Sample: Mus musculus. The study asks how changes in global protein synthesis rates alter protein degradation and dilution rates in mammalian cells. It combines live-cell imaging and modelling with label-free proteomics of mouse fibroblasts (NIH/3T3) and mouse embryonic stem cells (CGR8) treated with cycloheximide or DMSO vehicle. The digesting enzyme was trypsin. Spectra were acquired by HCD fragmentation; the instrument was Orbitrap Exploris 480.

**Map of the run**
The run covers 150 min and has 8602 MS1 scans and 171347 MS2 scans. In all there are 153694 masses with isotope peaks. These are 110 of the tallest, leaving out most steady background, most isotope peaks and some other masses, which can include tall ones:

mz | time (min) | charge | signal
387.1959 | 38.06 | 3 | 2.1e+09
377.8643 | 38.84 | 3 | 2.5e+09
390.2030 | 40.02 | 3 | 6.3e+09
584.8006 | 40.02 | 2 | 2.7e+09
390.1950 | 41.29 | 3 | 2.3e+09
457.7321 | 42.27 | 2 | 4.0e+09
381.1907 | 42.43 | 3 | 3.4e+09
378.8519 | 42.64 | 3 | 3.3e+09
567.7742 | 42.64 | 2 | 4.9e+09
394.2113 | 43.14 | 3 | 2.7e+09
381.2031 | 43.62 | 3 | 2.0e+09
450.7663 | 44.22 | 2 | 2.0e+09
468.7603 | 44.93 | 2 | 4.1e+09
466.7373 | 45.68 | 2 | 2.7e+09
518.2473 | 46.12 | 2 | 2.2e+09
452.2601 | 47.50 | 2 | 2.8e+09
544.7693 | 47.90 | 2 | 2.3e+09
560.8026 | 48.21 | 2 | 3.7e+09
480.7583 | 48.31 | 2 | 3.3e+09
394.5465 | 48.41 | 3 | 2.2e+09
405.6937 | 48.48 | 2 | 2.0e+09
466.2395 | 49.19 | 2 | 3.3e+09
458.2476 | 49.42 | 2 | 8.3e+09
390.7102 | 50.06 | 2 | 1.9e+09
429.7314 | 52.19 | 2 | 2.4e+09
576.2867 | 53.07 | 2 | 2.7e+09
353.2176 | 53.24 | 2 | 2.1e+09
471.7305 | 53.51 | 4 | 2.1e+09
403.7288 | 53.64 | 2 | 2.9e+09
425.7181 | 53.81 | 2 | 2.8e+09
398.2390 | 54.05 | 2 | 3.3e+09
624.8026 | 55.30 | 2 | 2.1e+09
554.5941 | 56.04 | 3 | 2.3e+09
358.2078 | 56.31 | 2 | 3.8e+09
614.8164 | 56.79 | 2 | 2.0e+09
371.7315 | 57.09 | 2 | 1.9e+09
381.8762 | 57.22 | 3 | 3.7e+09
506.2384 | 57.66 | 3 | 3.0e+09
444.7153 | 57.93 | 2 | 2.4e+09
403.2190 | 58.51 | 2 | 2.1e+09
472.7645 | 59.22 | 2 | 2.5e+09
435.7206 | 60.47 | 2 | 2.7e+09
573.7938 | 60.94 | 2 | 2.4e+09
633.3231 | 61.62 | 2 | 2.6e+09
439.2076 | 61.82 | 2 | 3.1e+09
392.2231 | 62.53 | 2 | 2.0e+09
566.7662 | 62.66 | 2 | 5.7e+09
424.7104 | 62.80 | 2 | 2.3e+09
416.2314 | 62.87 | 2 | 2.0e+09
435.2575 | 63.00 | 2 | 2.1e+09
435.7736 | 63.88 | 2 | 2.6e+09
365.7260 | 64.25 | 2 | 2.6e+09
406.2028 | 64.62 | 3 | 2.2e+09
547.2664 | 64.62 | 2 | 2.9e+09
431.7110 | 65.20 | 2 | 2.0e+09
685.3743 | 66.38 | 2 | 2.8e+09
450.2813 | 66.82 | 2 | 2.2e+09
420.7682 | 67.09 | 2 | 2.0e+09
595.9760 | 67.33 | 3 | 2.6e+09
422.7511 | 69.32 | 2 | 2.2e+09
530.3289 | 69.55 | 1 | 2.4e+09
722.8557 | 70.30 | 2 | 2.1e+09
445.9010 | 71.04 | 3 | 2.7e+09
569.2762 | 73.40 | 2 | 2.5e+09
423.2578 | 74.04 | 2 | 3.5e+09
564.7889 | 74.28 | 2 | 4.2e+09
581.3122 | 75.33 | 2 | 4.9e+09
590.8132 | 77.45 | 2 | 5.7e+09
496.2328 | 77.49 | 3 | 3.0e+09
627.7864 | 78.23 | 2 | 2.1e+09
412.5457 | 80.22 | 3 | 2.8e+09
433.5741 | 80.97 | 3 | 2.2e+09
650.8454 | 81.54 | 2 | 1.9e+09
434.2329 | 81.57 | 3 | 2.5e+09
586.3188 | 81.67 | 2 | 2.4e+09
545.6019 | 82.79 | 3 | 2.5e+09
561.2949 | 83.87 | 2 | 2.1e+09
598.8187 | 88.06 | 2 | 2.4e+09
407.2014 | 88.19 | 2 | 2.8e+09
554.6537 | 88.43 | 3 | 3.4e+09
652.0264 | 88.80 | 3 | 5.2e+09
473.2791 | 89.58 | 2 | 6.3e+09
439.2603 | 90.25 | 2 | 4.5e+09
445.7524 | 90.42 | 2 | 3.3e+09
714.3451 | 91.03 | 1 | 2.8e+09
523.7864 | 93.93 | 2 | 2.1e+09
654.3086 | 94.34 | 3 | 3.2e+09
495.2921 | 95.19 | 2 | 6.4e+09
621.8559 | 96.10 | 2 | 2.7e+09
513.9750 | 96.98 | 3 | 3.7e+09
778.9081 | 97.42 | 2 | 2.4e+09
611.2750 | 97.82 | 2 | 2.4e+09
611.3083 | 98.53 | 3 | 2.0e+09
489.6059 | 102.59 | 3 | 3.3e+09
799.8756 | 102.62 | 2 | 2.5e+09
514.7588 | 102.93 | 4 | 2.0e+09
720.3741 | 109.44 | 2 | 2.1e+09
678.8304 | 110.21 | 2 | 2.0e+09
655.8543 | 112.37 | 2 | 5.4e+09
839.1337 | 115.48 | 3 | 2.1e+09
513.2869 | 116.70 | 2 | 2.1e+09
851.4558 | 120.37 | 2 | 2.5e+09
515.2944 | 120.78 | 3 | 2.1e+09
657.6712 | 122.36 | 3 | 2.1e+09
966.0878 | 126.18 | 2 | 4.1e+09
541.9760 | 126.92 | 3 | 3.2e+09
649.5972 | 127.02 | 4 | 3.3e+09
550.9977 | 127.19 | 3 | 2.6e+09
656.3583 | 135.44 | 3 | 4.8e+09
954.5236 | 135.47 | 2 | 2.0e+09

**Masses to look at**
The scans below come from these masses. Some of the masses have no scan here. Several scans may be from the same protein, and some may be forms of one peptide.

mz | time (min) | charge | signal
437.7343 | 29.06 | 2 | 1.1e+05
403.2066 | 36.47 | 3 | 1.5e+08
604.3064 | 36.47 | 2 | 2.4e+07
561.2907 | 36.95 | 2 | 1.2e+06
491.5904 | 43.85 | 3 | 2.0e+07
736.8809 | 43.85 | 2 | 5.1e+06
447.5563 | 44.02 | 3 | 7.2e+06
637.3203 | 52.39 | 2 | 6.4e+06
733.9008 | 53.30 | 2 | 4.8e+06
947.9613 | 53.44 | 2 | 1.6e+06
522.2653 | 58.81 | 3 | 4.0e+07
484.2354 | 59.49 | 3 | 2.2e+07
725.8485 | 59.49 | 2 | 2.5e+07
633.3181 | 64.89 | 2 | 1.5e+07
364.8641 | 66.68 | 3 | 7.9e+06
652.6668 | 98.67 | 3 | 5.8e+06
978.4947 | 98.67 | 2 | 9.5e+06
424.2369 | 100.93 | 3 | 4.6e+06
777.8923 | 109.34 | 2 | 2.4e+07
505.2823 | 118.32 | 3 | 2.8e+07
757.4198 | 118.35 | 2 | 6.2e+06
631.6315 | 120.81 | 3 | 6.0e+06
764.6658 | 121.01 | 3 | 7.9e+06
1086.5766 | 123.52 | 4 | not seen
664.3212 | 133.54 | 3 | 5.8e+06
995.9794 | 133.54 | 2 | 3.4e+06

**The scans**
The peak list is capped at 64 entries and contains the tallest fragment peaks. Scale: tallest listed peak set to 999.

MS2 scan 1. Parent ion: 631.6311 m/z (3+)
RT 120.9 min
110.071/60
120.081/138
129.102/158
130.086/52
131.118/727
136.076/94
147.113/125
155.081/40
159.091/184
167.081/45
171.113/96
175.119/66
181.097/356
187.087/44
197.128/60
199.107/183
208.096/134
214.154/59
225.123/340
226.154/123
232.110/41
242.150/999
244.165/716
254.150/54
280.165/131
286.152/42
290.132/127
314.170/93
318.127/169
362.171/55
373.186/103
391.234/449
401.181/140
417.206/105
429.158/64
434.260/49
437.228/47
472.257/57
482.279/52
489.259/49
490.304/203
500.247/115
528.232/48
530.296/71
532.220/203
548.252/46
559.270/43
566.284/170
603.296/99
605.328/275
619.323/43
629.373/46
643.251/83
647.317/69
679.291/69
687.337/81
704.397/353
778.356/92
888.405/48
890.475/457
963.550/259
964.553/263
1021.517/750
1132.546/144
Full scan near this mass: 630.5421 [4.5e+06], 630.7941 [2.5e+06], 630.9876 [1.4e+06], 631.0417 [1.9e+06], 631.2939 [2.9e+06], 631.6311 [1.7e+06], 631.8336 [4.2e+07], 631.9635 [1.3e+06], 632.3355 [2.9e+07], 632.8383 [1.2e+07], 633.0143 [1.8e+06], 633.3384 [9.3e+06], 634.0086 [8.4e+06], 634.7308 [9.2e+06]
Proposed sequence: unassigned

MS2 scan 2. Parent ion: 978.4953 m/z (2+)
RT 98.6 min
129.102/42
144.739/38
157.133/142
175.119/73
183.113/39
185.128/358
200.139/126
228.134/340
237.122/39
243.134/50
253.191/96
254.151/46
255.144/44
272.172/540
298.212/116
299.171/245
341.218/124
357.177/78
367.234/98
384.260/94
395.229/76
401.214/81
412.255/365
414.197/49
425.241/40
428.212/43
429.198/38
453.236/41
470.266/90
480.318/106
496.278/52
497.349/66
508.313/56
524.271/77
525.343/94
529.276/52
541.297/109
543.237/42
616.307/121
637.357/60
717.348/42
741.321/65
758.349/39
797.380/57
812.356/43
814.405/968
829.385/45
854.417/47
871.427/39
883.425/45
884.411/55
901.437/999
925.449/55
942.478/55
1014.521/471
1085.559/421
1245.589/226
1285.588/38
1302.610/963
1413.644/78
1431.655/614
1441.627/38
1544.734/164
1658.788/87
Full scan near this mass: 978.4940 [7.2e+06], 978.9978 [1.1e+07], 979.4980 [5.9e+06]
Proposed sequence: IALNLEGC(+57.02)ALSPTSQEPR (prob. 0.99)
Protein: Opioid growth factor receptor (Ogfr, Q99PG2)
Fragment ions: y1 +R = 175.119; y2 +P = 272.172; y3 +E = 401.214; y4 +Q = 529.276; y5 +S = 616.307; y6 +T = 717.348; y7 +P = 814.405; y8 +S = 901.437; y9 +L = 1014.521; y10 +A = 1085.559; y11 +C(+57.02) = 1245.589; y12 +G = 1302.610; y13 +E = 1431.655; y14 +L = 1544.734; y15 +N = 1658.788; b2 +IA = 185.128; b3 +L = 298.212; b4 +N = 412.255; b5 +L = 525.343; b8 +EGC(+57.02) = 871.427; b9 +A = 942.478; y2-NH3 = 255.144; y7-NH3 = 797.380; y8-H2O = 883.425; y8-NH3 = 884.411; y12-NH3 = 1285.588; y13-H2O = 1413.644; b4-NH3 = 395.229; b5-NH3 = 508.313; b6-NH3 = 637.357; b9-NH3 = 925.449; a2 = 157.133; a4 = 384.260; int LN-CO = 200.139; int LN = 228.134; int LE = 243.134; int ALN = 299.171; int LNL = 341.218; int NLE = 357.177; int NLEG = 414.197; int PTSQE = 543.237

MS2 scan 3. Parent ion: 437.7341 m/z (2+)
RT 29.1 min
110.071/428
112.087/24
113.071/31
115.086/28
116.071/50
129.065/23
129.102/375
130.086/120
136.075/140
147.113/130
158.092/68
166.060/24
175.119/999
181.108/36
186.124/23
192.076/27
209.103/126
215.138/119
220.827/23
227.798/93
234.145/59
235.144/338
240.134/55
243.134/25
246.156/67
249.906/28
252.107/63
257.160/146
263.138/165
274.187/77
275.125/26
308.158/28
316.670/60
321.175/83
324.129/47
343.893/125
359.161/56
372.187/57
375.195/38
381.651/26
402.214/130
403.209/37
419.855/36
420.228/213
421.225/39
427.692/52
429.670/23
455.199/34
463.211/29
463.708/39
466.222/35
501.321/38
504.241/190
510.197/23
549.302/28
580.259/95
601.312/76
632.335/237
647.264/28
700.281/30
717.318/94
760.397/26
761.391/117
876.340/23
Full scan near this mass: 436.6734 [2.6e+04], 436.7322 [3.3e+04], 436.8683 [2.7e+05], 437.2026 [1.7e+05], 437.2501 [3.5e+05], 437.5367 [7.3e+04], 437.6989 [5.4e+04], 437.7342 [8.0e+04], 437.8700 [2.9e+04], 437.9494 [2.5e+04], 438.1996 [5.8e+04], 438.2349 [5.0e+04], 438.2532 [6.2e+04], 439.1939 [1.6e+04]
Proposed sequence: LEKEEAR (prob. 0.98)
Protein: cAMP-dependent protein kinase type I-alpha regulatory subunit (Prkar1a, Q9DBC7)
Fragment ions: y1 +R = 175.119; y2 +A = 246.156; y3 +E = 375.195; y4 +E = 504.241; y5 +K = 632.335; y5^2 = 316.670; b2 +LE = 243.134; y1-NH3 = 158.092; y5-NH3^2 = 308.158; y6-H2O^2 = 372.187; a2 = 215.138; R-NH3 immonium = 112.087

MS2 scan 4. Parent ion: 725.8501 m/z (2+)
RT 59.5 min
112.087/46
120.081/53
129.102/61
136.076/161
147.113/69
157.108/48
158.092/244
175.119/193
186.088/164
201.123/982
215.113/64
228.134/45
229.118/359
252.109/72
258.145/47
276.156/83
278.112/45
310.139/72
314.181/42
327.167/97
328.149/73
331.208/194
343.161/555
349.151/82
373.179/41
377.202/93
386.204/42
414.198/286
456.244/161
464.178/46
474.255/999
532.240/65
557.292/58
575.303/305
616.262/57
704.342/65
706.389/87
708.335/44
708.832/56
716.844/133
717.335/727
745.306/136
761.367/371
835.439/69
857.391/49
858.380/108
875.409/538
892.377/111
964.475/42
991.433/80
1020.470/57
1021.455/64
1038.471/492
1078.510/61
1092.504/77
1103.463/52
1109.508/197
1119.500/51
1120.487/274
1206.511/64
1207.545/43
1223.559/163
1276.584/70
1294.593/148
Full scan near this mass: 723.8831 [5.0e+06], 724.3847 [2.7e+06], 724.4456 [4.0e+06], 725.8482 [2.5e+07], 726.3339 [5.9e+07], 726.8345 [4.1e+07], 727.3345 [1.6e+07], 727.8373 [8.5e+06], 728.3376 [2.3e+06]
Proposed sequence: RSENEEFVEVGR (prob. 0.99)
Protein: cAMP-dependent protein kinase type I-alpha regulatory subunit (Prkar1a, Q9DBC7)
Fragment ions: y1 +R = 175.119; y3 +VG = 331.208; y6 +FVE = 706.389; y7 +E = 835.439; y8 +E = 964.475; y9 +N = 1078.510; y10 +E = 1207.545; y11 +S = 1294.593; b3 +RSE = 373.179; b5 +NE = 616.262; b6 +E = 745.306; b7 +F = 892.377; b8 +V = 991.433; b9 +E = 1120.487; b11 +VG = 1276.584; y1-H2O = 157.108; y1-NH3 = 158.092; y2-NH3 = 215.113; y3-NH3 = 314.181; b9-NH3 = 1103.463; p-H2O^2 = 716.844; p-NH3^2 = 717.335; R-NH3 immonium = 112.087; F immonium = 120.081
Another precursor seems to contribute: DINAYNGETPTEK [z=2] - y1 = 147.113; b2 = 229.118; y2 = 276.156; b3 = 343.161; y3 = 377.202; b4 = 414.198; y4 = 474.255; y5 = 575.303; y6 = 704.342; y7 = 761.367; y8 = 875.409; y9 = 1038.471; y10 = 1109.508

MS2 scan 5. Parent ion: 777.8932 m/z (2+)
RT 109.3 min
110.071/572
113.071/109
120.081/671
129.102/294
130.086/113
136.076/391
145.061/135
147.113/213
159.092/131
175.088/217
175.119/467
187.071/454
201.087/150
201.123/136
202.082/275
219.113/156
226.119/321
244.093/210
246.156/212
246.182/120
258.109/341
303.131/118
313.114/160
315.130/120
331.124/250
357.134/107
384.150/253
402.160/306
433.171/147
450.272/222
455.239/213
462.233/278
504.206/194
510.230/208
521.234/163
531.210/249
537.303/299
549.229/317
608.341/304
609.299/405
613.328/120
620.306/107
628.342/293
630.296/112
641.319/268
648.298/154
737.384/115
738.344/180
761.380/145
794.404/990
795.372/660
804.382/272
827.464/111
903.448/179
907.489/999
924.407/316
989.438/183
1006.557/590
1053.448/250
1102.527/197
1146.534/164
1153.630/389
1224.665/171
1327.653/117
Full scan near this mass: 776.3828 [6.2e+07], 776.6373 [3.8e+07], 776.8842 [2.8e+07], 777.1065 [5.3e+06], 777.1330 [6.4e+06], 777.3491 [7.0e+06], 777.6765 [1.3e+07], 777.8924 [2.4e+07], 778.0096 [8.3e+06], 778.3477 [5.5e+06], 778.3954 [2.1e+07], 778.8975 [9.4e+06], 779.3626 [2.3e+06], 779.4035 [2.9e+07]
Proposed sequence: SGGEAFVLGEASGFVK (prob. 0.99)
Protein: Sorting nexin (Snx18, Q8C788)
Fragment ions: y1 +K = 147.113; y2 +V = 246.182; y4 +GF = 450.272; y5 +S = 537.303; y6 +A = 608.341; y7 +E = 737.384; y8 +G = 794.404; y9 +L = 907.489; y10 +V = 1006.557; y11 +F = 1153.630; y12 +A = 1224.665; b2 +SG = 145.061; b3 +G = 202.082; b4 +E = 331.124; b5 +A = 402.160; b6 +F = 549.229; b7 +V = 648.298; b8 +L = 761.380; y1-H2O = 129.102; y1-NH3 = 130.086; b4-H2O = 313.114; b5-H2O = 384.150; a4 = 303.131; a6 = 521.234; a7 = 620.306; int GE = 187.071; int EA = 201.087; int GGE = 244.093; int GEA = 258.109; int GGEA = 315.130; F immonium = 120.081
Another precursor seems to contribute: AFVHWYVGEGMEEGEFSEAR [z=3] - y1 = 175.119; b2 = 219.113; y2 = 246.156; b4 = 455.239; y4 = 462.233; y5 = 609.299; b5 = 641.319; y6 = 738.344; b6 = 804.382; b7 = 903.448; y8 = 924.407; y9 = 1053.448; b10 = 1146.534

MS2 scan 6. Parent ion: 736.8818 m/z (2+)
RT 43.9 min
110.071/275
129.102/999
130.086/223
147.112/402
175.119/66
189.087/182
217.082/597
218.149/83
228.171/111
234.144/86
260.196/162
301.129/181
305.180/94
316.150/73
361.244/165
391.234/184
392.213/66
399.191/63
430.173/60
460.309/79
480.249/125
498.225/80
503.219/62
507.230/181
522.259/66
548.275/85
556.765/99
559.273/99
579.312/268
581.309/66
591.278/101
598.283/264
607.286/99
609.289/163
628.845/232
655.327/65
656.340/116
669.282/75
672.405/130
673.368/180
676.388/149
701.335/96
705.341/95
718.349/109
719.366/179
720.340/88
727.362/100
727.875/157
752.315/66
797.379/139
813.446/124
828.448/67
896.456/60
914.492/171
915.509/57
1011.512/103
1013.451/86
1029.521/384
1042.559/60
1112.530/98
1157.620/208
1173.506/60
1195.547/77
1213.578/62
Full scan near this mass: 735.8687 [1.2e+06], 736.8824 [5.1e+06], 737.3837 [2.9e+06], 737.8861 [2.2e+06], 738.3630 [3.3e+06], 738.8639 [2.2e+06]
Proposed sequence: SEVKDTHSEVTLK (prob. 0.99)
Protein: Inhibitor of nuclear factor kappa-B kinase-interacting protein (Ikbip, Q9DBZ1)
Fragment ions: y1 +K = 147.112; y2 +L = 260.196; y3 +T = 361.244; y4 +V = 460.309; y6 +SE = 676.388; y7 +H = 813.446; y8 +T = 914.492; y9 +D = 1029.521; y10 +K = 1157.620; y10^2 = 579.312; y11^2 +V = 628.845; b2 +SE = 217.082; b3 +V = 316.150; b5 +KD = 559.273; b7 +TH = 797.379; b7^2 = 399.191; b9 +SE = 1013.451; b9^2 = 507.230; b10 +V = 1112.530; b10^2 = 556.765; b11 +T = 1213.578; b11^2 = 607.286; y1-H2O = 129.102; y1-NH3 = 130.086; y9-H2O = 1011.512; b9-H2O^2 = 498.225; b11-H2O^2 = 598.283; a2 = 189.087; p-H2O^2 = 727.875; int VK = 228.171; H immonium = 110.071

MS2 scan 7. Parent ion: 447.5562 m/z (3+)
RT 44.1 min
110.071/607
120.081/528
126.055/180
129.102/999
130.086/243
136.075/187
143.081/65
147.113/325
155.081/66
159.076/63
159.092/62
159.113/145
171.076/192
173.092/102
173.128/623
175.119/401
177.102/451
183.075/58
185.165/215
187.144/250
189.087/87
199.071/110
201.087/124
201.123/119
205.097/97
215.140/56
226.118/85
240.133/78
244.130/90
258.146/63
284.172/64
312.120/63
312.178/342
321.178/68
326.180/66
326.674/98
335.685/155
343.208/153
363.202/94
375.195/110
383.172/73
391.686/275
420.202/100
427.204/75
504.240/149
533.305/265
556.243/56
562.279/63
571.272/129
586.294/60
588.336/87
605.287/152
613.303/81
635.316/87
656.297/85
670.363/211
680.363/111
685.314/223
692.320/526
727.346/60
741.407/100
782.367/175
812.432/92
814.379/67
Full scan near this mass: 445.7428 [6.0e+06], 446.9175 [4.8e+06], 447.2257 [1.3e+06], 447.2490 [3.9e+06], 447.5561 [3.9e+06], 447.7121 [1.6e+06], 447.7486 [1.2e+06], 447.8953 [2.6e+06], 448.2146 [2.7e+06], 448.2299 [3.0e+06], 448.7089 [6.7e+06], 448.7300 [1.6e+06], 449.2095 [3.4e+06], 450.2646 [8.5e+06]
Proposed sequence: VLQDASNSVDHR (prob. 0.99)
Protein: G-protein-signaling modulator 2 (Gpsm2, Q8VDU0)
Fragment ions: y1 +R = 175.119; y2 +H = 312.178; y3 +D = 427.204; y5 +SV = 613.303; y6 +N = 727.346; y7 +S = 814.379; y10-NH3^2 = 556.243; a2 = 185.165; H immonium = 110.071

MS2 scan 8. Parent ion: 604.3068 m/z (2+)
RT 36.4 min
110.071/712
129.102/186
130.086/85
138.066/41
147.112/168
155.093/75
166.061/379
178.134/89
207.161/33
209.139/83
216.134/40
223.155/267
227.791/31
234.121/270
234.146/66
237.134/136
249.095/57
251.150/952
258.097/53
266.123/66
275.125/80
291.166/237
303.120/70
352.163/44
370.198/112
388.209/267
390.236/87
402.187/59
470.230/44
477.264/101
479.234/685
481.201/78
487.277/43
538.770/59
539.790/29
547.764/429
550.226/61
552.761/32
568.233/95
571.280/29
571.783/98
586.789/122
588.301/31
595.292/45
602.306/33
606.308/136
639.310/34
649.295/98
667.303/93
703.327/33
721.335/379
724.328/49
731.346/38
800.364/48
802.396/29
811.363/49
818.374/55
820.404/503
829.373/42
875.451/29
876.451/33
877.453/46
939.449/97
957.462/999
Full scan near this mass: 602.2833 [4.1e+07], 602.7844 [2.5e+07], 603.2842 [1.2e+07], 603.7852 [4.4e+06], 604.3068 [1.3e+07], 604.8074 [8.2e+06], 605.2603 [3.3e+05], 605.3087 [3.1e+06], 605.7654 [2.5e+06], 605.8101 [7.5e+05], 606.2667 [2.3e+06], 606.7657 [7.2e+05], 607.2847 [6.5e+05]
Proposed sequence: LHHVDESVGSK (prob. 0.99)
Protein: Mineralization regulator ANKH (Ankh, Q9JHZ2)
Fragment ions: y1 +K = 147.112; y2 +S = 234.146; y3 +G = 291.166; y4 +V = 390.236; y5 +S = 477.264; y6 +E = 606.308; y7 +D = 721.335; y8 +V = 820.404; y9 +H = 957.462; y9^2 = 479.234; y10^2 +H = 547.764; b2 +LH = 251.150; b3 +H = 388.209; b4 +V = 487.277; b5 +D = 602.306; b6 +E = 731.346; b7 +S = 818.374; y1-H2O = 129.102; y1-NH3 = 130.086; y2-H2O = 216.134; y6-H2O = 588.301; y7-H2O = 703.327; y7-H2O^2 = 352.163; y8-H2O = 802.396; y9-H2O = 939.449; y9-H2O^2 = 470.230; b3-H2O = 370.198; b7-H2O = 800.364; a2 = 223.155; int HV-CO = 209.139; int HV = 237.134; int HH = 275.125; int HVDE = 481.201; H immonium = 110.071

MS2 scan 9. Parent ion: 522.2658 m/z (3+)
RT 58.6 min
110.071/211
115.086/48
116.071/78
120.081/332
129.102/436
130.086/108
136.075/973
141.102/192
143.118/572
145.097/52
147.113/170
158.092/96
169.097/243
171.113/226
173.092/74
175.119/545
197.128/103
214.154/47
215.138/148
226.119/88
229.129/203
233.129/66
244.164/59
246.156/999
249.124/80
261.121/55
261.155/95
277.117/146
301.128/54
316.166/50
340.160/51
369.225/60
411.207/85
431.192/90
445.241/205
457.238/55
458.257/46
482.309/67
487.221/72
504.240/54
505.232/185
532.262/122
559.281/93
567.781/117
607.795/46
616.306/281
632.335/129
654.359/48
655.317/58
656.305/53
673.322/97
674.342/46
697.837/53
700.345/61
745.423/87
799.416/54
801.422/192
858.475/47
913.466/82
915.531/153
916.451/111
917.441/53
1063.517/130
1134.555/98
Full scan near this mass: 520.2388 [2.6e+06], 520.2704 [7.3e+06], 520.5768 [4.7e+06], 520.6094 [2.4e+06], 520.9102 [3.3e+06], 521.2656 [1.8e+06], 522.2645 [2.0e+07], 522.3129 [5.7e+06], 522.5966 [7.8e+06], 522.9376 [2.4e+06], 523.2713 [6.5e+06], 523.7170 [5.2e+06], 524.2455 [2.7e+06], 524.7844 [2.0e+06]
Proposed sequence: AVYPAFDKNNPSNK (prob. 0.90)
Protein: Mineralization regulator ANKH (Ankh, Q9JHZ2)
Fragment ions: y1 +K = 147.113; y2 +N = 261.155; y4 +PS = 445.241; y5 +N = 559.281; y6 +N = 673.322; y7 +K = 801.422; y8 +D = 916.451; y9 +F = 1063.517; y9^2 = 532.262; y10 +A = 1134.555; y10^2 = 567.781; y11^2 +P = 616.306; y11^3 = 411.207; y12^2 +Y = 697.837; b2 +AV = 171.113; y1-H2O = 129.102; y1-NH3 = 130.086; y6-H2O = 655.317; y6-NH3 = 656.305; y11-NH3^2 = 607.795; b3-H2O = 316.166; a2 = 143.118; int PA-CO = 141.102; int PA = 169.097; int YP-CO = 233.129; int YP = 261.121; int PAFD = 431.192; F immonium = 120.081; Y immonium = 136.075

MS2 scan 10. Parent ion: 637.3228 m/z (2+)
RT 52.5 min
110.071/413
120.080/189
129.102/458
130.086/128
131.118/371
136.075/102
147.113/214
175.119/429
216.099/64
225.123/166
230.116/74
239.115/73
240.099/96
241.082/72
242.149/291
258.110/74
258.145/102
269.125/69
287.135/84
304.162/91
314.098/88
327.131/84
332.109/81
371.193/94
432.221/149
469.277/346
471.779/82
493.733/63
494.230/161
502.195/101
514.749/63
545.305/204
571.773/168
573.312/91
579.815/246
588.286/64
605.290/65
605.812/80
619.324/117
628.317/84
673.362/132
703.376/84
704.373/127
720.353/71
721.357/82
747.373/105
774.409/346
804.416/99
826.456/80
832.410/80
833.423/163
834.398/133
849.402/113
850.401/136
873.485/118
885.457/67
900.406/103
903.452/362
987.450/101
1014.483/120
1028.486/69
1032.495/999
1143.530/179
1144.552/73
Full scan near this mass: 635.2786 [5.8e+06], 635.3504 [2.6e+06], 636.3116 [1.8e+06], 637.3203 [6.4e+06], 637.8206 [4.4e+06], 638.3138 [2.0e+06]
Proposed sequence: LQEETQLQER (prob. 0.99)
Protein: Transmembrane and coiled-coil domain-containing protein 6 (Tmco6, Q8BQX5)
Fragment ions: y1 +R = 175.119; y2 +E = 304.162; y3 +Q = 432.221; y4 +L = 545.305; y5 +Q = 673.362; y6 +T = 774.409; y7 +E = 903.452; y8 +E = 1032.495; b2 +LQ = 242.149; b3 +E = 371.193; y2-NH3 = 287.135; y8-H2O = 1014.483; y9-NH3 = 1143.530; y9-H2O^2 = 571.773; b2-NH3 = 225.123; p-H2O^2 = 628.317

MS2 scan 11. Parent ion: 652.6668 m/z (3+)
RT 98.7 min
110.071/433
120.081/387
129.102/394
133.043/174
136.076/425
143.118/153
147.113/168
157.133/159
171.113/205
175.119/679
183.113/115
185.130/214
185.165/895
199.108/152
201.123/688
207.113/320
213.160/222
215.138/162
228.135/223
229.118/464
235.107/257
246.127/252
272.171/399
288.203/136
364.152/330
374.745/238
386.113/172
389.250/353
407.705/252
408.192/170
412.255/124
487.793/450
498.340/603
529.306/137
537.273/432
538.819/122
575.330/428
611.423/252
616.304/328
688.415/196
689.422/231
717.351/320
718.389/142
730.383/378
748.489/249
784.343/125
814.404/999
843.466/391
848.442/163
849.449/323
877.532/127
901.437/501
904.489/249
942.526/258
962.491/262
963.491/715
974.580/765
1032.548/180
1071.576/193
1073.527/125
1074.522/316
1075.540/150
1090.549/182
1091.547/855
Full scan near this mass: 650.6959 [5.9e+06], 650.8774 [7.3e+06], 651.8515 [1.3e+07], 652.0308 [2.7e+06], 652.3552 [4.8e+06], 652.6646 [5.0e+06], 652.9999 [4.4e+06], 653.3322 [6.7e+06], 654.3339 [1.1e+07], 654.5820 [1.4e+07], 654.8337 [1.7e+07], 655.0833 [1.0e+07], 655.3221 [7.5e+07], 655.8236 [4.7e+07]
The same neutral mass as scan 2, in a different charge state and at about the same time. The peaks in common include scan 2's b2, b4, y1, y2, y5, y6, y7 and y8.
Proposed sequence: IALNLEGC(+57.02)ALSPTSQEPR (prob. 0.90)
Protein: Opioid growth factor receptor (Ogfr, Q99PG2)
Fragment ions: y1 +R = 175.119; y2 +P = 272.171; y5 +SQE = 616.304; y6 +T = 717.351; y7 +P = 814.404; y7^2 = 407.705; y8 +S = 901.437; b2 +IA = 185.130; b4 +LN = 412.255; a2 = 157.133; C(cam) immonium = 133.043
Another precursor seems to contribute: LVQNC(+57.02)LWTLR [z=2] - b2 = 213.160; y2 = 288.203; y3 = 389.250; y4 = 575.330; y5 = 688.415; y6 = 848.442; y7 = 962.491; y8 = 1090.549

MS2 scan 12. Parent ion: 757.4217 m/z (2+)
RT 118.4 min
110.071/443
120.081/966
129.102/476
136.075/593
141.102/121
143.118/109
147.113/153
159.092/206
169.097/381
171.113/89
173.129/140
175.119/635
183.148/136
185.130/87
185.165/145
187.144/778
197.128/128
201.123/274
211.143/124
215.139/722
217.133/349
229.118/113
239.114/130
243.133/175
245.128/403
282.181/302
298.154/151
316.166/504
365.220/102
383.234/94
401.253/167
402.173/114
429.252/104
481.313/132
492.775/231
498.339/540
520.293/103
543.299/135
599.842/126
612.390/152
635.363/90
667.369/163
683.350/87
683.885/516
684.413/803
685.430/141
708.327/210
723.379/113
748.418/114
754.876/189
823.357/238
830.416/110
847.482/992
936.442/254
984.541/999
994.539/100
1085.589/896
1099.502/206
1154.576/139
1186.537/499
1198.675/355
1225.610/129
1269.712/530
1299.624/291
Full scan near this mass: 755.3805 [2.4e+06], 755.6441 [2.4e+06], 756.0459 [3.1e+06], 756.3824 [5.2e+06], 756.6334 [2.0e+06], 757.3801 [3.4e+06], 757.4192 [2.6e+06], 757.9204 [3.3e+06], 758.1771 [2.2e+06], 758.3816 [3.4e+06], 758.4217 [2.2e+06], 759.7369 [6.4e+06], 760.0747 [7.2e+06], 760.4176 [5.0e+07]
Proposed sequence: FPALTHYWPLIR (prob. 0.99)
Protein: Mineralization regulator ANKH (Ankh, Q9JHZ2)
Fragment ions: y1 +R = 175.119; y4 +PLI = 498.339; y5 +W = 684.413; y6 +Y = 847.482; y7 +H = 984.541; y7^2 = 492.775; y8 +T = 1085.589; y8^2 = 543.299; y9 +L = 1198.675; y9^2 = 599.842; y10 +A = 1269.712; y10^2 = 635.363; y11^2 +P = 683.885; b2 +FP = 245.128; b3 +A = 316.166; b4 +L = 429.252; b7 +THY = 830.416; y4-NH3 = 481.313; b3-H2O = 298.154; a2 = 217.133; a4 = 401.253; p-H2O^2 = 748.418; int PA-CO = 141.102; int PA = 169.097; int PL-CO = 183.148; int AL = 185.130; int PL = 211.143; int TH = 239.114; int PAL = 282.181; int PALTHY = 683.350; H immonium = 110.071; F immonium = 120.081; Y immonium = 136.075; W immonium = 159.092
Another precursor seems to contribute: TIISYIDEQFER [z=2] - b2 = 215.139; y5 = 708.327; y6 = 823.357; y7 = 936.442; y8 = 1099.502; y9 = 1186.537; y10 = 1299.624

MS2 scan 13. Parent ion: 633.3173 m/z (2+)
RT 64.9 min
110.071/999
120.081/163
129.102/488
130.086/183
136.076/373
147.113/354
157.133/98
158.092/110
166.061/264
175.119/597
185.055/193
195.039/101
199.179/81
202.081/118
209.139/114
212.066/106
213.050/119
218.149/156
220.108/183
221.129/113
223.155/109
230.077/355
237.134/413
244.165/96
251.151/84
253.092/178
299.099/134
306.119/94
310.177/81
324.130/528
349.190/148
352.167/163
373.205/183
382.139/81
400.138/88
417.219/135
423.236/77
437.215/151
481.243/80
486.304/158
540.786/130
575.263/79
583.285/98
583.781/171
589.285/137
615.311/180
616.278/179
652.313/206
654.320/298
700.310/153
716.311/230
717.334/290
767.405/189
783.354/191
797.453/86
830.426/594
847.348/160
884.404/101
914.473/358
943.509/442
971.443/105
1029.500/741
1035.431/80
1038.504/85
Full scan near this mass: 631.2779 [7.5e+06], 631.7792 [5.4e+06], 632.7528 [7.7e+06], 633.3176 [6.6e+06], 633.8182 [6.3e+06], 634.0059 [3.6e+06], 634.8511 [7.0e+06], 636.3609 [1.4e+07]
Proposed sequence: VHDFIAYSSAR (prob. 0.99)
Protein: Inhibitor of nuclear factor kappa-B kinase-interacting protein (Ikbip, Q9DBZ1)
Fragment ions: y1 +R = 175.119; y5 = 583.285; y6 +A = 654.320; y7 +I = 767.405; y8 +F = 914.473; y9 +D = 1029.500; y10^2 +H = 583.781; b2 +VH = 237.134; y1-NH3 = 158.092; a2 = 209.139; H immonium = 110.071; F immonium = 120.081; Y immonium = 136.076
Another precursor seems to contribute: DNSTMGYM(+15.99)MAK [z=2] - y1 = 147.113; y2 = 218.149; b2 = 230.077; y3 = 349.190; y6 = 716.311; y7 = 847.348; y9 = 1035.431

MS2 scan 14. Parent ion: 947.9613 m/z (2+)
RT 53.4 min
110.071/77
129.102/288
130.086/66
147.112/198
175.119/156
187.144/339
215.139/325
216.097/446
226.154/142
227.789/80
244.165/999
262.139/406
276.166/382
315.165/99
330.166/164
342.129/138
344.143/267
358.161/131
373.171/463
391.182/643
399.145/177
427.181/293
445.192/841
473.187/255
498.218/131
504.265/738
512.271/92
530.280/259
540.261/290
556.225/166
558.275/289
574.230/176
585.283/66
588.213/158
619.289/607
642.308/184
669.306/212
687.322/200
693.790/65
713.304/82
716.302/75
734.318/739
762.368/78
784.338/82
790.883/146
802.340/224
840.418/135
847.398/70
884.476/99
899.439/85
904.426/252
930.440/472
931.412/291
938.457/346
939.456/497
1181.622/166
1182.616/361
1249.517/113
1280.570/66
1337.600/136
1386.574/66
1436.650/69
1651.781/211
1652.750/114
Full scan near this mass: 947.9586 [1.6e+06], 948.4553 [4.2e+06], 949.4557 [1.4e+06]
Proposed sequence: SQVGPEDPKSQ(+0.98)VGPEDPK (prob. 0.80)
Protein: Opioid growth factor receptor (Ogfr, Q99PG2), if the peptide is right
Fragment ions: y1 +K = 147.112; y2 +P = 244.165; y5 +PED = 585.283; y6 +G = 642.308; y11 = 1182.616; y14^2 +PED = 762.368; y15^2 +G = 790.883; y16^2 +V = 840.418; y17^2 +Q = 904.426; b2 +SQ = 216.097; b3 +V = 315.165; b7 = 713.304; b9 +PK = 938.457; y1-H2O = 129.102; y1-NH3 = 130.086; y2-H2O = 226.154; p-NH3^2 = 939.456; int PED = 342.129; int SQ(+0.98)VG = 373.171

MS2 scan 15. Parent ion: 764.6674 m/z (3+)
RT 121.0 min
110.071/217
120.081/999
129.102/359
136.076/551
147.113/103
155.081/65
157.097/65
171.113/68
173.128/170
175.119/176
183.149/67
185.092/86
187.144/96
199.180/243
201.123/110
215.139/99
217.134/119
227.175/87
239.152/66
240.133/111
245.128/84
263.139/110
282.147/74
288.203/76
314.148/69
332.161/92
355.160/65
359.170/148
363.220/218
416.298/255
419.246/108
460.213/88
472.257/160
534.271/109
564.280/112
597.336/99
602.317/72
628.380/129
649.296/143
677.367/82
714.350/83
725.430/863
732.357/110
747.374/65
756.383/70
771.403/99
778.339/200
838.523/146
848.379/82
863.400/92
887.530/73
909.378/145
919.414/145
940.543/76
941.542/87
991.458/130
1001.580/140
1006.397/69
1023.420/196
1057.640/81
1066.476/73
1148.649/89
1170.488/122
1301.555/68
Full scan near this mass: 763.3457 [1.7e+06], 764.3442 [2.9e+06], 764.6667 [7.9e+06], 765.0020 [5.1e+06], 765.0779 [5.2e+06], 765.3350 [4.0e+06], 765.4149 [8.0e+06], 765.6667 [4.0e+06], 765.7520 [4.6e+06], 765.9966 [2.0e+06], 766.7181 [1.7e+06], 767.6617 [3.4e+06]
Proposed sequence: KMEELTMQMFNMEDDMLR (prob. 0.99)
Protein: Inhibitor of nuclear factor kappa-B kinase-interacting protein (Ikbip, Q9DBZ1)
Fragment ions: y1 +R = 175.119; y2 +L = 288.203; y3 +M = 419.246; y4 +D = 534.271; y5 +D = 649.296; y6 +E = 778.339; y7 +M = 909.378; y8 +N = 1023.420; y9 +F = 1170.488; b6 = 732.357; b7 +M = 863.400; b8 +Q = 991.458; y8-NH3 = 1006.397; b6-H2O = 714.350; F immonium = 120.081
Another precursor seems to contribute: LLPSFVSSENAFYLPPDLRK [z=3] - y1 = 147.113; b2 = 227.175; y3 = 416.298; y5 = 628.380; y6 = 725.430; y8 = 1001.580; y9 = 1148.649

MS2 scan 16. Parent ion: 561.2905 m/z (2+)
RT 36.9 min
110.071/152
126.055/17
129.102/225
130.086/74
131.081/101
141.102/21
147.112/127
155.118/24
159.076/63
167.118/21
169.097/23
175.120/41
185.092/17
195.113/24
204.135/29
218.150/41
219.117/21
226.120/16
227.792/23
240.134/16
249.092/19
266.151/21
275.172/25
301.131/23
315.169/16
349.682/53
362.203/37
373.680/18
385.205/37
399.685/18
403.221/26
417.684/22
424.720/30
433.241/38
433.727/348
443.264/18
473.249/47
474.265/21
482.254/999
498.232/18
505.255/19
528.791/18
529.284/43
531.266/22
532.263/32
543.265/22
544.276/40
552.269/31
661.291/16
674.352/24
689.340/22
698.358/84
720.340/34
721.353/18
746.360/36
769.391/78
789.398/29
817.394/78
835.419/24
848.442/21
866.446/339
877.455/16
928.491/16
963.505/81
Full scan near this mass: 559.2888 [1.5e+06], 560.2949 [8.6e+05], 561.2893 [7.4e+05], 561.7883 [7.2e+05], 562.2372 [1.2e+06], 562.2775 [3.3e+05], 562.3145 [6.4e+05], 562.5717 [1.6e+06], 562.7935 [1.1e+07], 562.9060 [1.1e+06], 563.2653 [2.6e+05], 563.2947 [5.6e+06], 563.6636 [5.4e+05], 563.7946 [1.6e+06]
Proposed sequence: SAPPAHQASGAK (prob. 0.99)
Protein: Sorting nexin (Snx18, Q8C788)
Fragment ions: y1 +K = 147.112; y2 +A = 218.150; y3 +G = 275.172; y4 +S = 362.203; y5 +A = 433.241; y7 +HQ = 698.358; y7^2 = 349.682; y8 +A = 769.391; y8^2 = 385.205; y9 +P = 866.446; y9^2 = 433.727; y10 +P = 963.505; y10^2 = 482.254; b2 +SA = 159.076; b7 = 689.340; y1-H2O = 129.102; y1-NH3 = 130.086; y6-NH3 = 544.276; y9-H2O = 848.442; y9-H2O^2 = 424.720; y10-H2O^2 = 473.249; b6-H2O = 543.265; a2 = 131.081; int AP-CO = 141.102; int PP-CO = 167.118; int AP = 169.097; int PP = 195.113; int APP = 266.151; int PAHQA = 505.255; int PPAHQ = 531.266; H immonium = 110.071

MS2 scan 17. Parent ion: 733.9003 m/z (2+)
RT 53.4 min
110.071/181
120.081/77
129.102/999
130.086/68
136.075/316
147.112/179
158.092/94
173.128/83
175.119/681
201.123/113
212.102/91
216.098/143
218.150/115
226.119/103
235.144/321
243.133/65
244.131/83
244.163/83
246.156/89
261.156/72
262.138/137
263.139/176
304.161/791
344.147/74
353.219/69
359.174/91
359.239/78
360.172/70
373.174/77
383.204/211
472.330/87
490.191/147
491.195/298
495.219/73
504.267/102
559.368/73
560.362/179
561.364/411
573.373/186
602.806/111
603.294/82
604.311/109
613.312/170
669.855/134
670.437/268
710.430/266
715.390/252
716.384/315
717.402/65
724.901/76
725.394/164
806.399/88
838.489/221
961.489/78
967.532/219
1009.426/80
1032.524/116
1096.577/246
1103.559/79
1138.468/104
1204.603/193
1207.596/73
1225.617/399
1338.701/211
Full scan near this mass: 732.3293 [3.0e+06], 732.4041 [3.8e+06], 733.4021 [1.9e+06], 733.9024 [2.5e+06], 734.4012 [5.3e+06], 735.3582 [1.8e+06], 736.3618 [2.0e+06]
Proposed sequence: KLEEEQHTLLAR (prob. 0.99)
Protein: Inhibitor of nuclear factor kappa-B kinase-interacting protein (Ikbip, Q9DBZ1)
Fragment ions: y1 +R = 175.119; y2 +A = 246.156; y3 +L = 359.239; y5 +TL = 573.373; y6 +H = 710.430; y7 +Q = 838.489; y8 +E = 967.532; y9 +E = 1096.577; y10 +E = 1225.617; y10^2 = 613.312; y11 +L = 1338.701; y11^2 = 669.855; y1-NH3 = 158.092; y10-H2O = 1207.596; y10-H2O^2 = 604.311; b3-H2O = 353.219; p-H2O^2 = 724.901; p-NH3^2 = 725.394; H immonium = 110.071

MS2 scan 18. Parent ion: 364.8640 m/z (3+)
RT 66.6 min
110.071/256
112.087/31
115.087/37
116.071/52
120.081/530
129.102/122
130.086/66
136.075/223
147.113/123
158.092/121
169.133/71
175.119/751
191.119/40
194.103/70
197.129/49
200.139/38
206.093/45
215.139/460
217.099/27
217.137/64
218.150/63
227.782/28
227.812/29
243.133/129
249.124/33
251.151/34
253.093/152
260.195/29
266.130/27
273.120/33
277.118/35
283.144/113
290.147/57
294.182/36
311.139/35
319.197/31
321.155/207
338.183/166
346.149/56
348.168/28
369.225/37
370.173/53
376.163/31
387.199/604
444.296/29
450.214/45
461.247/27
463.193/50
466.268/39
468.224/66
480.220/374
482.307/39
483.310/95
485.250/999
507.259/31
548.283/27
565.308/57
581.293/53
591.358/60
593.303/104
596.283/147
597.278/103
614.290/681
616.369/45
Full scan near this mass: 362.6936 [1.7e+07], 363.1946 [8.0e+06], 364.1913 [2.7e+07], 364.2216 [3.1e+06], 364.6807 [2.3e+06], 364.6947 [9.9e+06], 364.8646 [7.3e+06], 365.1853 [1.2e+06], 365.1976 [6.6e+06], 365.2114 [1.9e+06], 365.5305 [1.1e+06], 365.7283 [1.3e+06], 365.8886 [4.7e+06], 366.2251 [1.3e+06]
Proposed sequence: NIHDIIPDR (prob. 0.99)
Protein: Mineralization regulator ANKH (Ankh, Q9JHZ2)
Fragment ions: y1 +R = 175.119; y2 +D = 290.147; y3 +P = 387.199; y3^2 = 194.103; b4 = 480.220; b5 +I = 593.303; y1-NH3 = 158.092; y2-NH3 = 273.120; y3-NH3 = 370.173; b3-NH3 = 348.168; b4-NH3 = 463.193; a2 = 200.139; a5 = 565.308; H immonium = 110.071; R-NH3 immonium = 112.087

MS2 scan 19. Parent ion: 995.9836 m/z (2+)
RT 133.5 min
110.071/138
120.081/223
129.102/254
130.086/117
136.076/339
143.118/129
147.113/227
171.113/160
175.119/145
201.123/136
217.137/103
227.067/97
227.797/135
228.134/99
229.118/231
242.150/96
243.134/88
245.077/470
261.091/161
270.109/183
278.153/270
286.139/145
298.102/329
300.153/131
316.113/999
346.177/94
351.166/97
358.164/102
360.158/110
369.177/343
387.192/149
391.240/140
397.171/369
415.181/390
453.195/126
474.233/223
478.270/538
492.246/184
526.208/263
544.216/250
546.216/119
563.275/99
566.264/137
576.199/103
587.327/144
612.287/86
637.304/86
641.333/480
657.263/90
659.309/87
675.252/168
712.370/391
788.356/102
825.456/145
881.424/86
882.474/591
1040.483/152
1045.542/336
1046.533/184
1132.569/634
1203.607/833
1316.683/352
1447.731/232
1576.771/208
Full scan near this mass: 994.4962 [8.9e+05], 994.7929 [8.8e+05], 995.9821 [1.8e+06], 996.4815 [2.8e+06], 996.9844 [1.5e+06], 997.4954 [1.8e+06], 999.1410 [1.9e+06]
Proposed sequence: EDAVEMLASYGLAYSLMK (prob. 0.90)
Protein: Mineralization regulator ANKH (Ankh, Q9JHZ2)
Fragment ions: y1 +K = 147.113; y2 +M = 278.153; y3 +L = 391.240; y4 +S = 478.270; y5 +Y = 641.333; y6 +A = 712.370; y7 +L = 825.456; y8 +G = 882.474; y9 +Y = 1045.542; y10 +S = 1132.569; y11 +A = 1203.607; y12 +L = 1316.683; y13 +M = 1447.731; y14 +E = 1576.771; b2 +ED = 245.077; b3 +A = 316.113; b4 +V = 415.181; b7 +EML = 788.356; y1-H2O = 129.102; y1-NH3 = 130.086; b2-H2O = 227.067; b3-H2O = 298.102; b4-H2O = 397.171; b5-H2O = 526.208; int AV-CO = 143.118; int AV = 171.113; int SL = 201.123; int VE = 229.118; int GLA = 242.150; int EM = 261.091; int DAV = 286.139; int AVE = 300.153; int VEM = 360.158; Y immonium = 136.076

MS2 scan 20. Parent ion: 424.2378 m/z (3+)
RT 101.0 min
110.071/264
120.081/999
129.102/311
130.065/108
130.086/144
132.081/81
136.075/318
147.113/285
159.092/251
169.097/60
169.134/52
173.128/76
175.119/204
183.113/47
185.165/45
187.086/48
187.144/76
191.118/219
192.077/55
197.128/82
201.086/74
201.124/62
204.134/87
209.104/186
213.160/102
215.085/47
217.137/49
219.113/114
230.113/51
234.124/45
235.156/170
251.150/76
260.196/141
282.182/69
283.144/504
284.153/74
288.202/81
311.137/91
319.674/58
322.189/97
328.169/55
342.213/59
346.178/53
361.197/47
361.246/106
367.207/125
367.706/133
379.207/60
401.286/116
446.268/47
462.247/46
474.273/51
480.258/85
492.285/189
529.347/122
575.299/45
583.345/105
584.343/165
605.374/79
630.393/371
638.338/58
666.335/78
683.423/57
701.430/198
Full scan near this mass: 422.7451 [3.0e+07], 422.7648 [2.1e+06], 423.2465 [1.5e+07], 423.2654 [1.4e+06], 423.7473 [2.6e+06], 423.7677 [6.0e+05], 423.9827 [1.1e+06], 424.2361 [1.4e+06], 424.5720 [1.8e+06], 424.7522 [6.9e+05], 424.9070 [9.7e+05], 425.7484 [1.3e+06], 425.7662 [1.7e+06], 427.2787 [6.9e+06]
Proposed sequence: AHLTGWLMTLK (prob. 0.99)
Protein: Mineralization regulator ANKH (Ankh, Q9JHZ2)
Fragment ions: y1 +K = 147.113; y2 +L = 260.196; y3 +T = 361.246; y4 +M = 492.285; y5 +L = 605.374; b2 +AH = 209.104; b3 +L = 322.189; b5 +TG = 480.258; b6 +W = 666.335; y1-H2O = 129.102; y1-NH3 = 130.086; y4-H2O = 474.273; b5-H2O = 462.247; a6 = 638.338; int LMT-H2O = 328.169; int LMT = 346.178; H immonium = 110.071; W immonium = 159.092

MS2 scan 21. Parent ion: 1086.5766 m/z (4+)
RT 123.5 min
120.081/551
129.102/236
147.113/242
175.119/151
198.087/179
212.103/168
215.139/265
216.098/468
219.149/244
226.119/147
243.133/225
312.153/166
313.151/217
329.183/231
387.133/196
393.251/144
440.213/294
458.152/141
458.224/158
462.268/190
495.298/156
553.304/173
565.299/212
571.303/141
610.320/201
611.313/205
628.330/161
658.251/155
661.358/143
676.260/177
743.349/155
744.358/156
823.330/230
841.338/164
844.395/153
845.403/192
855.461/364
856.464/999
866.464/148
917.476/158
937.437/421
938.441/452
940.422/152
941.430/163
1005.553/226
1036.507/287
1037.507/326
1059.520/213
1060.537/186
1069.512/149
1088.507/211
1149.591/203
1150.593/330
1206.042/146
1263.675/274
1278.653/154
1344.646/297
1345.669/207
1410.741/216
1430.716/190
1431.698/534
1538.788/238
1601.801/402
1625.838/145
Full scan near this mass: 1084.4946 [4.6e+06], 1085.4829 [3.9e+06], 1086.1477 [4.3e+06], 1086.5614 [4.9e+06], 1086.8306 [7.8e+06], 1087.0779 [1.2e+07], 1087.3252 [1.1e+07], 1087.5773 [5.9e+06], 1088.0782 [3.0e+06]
Proposed sequence: unknown

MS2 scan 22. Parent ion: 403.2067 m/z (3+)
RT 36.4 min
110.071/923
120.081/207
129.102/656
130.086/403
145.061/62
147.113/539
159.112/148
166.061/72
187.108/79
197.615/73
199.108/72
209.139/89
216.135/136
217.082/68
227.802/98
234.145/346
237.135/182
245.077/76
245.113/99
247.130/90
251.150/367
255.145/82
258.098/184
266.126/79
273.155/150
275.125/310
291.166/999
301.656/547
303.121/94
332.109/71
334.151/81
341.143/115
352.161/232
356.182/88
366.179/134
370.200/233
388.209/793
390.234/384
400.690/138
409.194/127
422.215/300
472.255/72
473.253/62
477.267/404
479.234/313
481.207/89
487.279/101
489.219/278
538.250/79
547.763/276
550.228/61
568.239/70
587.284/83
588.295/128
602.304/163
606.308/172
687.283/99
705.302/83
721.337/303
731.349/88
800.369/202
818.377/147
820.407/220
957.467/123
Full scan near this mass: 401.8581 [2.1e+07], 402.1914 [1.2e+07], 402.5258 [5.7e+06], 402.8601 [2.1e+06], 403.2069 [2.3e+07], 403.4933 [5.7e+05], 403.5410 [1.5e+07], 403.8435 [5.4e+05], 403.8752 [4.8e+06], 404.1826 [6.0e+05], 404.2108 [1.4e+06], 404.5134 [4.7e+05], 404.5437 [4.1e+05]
Same neutral mass as scan 8, in a different charge state and at about the same time. The peaks in common include that scan's y4, y5, y6, y7, y8, y9, y9^2 and y10^2.
Proposed sequence: LHHVDESVGSK (prob. 0.99)
Protein: Mineralization regulator ANKH (Ankh, Q9JHZ2)
Fragment ions: y1 +K = 147.113; y2 +S = 234.145; y3 +G = 291.166; y4 +V = 390.234; y5 +S = 477.267; y6 +E = 606.308; y7 +D = 721.337; y8 +V = 820.407; y9 +H = 957.467; y9^2 = 479.234; y10^2 +H = 547.763; b2 +LH = 251.150; b3 +H = 388.209; b4 +V = 487.279; b5 +D = 602.304; b5^2 = 301.656; b6 +E = 731.349; b6^2 = 366.179; b7 +S = 818.377; y1-H2O = 129.102; y1-NH3 = 130.086; y2-H2O = 216.135; y3-H2O = 273.155; y4-NH3^2 = 187.108; y6-H2O = 588.295; b3-H2O = 370.200; b7-H2O = 800.369; b7-H2O^2 = 400.690; int GS = 145.061; int HV-CO = 209.139; int ES = 217.082; int HV = 237.135; int DE = 245.077; int HH-CO = 247.130; int HH = 275.125; int DES = 332.109; int HVD = 352.161; int HVDE = 481.207; int HHVD = 489.219; H immonium = 110.071

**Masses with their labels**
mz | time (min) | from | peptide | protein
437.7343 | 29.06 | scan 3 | LEKEEAR | Prkar1a
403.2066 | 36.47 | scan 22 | LHHVDESVGSK | Ankh
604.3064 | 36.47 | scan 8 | LHHVDESVGSK | Ankh
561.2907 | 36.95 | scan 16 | SAPPAHQASGAK | Snx18
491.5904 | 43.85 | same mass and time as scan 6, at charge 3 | SEVKDTHSEVTLK | Ikbip
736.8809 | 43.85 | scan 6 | SEVKDTHSEVTLK | Ikbip
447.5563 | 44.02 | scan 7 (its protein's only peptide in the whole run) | VLQDASNSVDHR | Gpsm2 (rests on one peptide)
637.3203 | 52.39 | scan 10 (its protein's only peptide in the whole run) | LQEETQLQER | Tmco6 (rests on one peptide)
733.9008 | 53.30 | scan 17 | KLEEEQHTLLAR | Ikbip
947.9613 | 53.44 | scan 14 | SQVGPEDPKSQ(+0.98)VGPEDPK (uncertain) | Ogfr, if the peptide is right
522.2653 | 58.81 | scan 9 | AVYPAFDKNNPSNK | Ankh
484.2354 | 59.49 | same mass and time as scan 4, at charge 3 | RSENEEFVEVGR | Prkar1a
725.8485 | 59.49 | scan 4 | RSENEEFVEVGR | Prkar1a
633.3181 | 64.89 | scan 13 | VHDFIAYSSAR | Ikbip
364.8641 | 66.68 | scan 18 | NIHDIIPDR | Ankh
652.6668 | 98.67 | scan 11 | IALNLEGC(+57.02)ALSPTSQEPR | Ogfr
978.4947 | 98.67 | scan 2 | IALNLEGC(+57.02)ALSPTSQEPR | Ogfr
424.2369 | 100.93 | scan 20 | AHLTGWLMTLK | Ankh
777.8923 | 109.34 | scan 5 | SGGEAFVLGEASGFVK | Snx18
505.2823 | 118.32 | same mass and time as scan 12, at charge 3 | FPALTHYWPLIR | Ankh
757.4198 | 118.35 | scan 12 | FPALTHYWPLIR | Ankh
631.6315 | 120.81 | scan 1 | unknown | -
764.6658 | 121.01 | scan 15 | KMEELTMQMFNMEDDMLR | Ikbip
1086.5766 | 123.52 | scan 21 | unknown | -
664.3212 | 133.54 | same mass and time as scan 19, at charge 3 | EDAVEMLASYGLAYSLMK | Ankh
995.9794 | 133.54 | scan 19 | EDAVEMLASYGLAYSLMK | Ankh

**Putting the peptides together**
- Scans 3 and 4: 2 peptides of cAMP-dependent protein kinase type I-alpha regulatory subunit (Prkar1a, Q9DBC7). These scans cover residues 57-63 and 306-317 of its 381 residues.
- Scans 5 and 16: 2 peptides of Sorting nexin (Snx18, Q8C788). These scans cover residues 200-211 and 229-244 of its 615 residues.
- Scans 6, 13, 15 and 17: 4 peptides of Inhibitor of nuclear factor kappa-B kinase-interacting protein (Ikbip, Q9DBZ1). These scans cover residues 172-184, 237-248, 293-310 and 345-355 of its 373 residues.
- Scans 8, 9, 12, 18, 19, 20 and 22: 6 peptides of Mineralization regulator ANKH (Ankh, Q9JHZ2). These scans cover residues 4-15, 43-60, 117-127, 215-223, 298-311 and 385-395 of its 492 residues.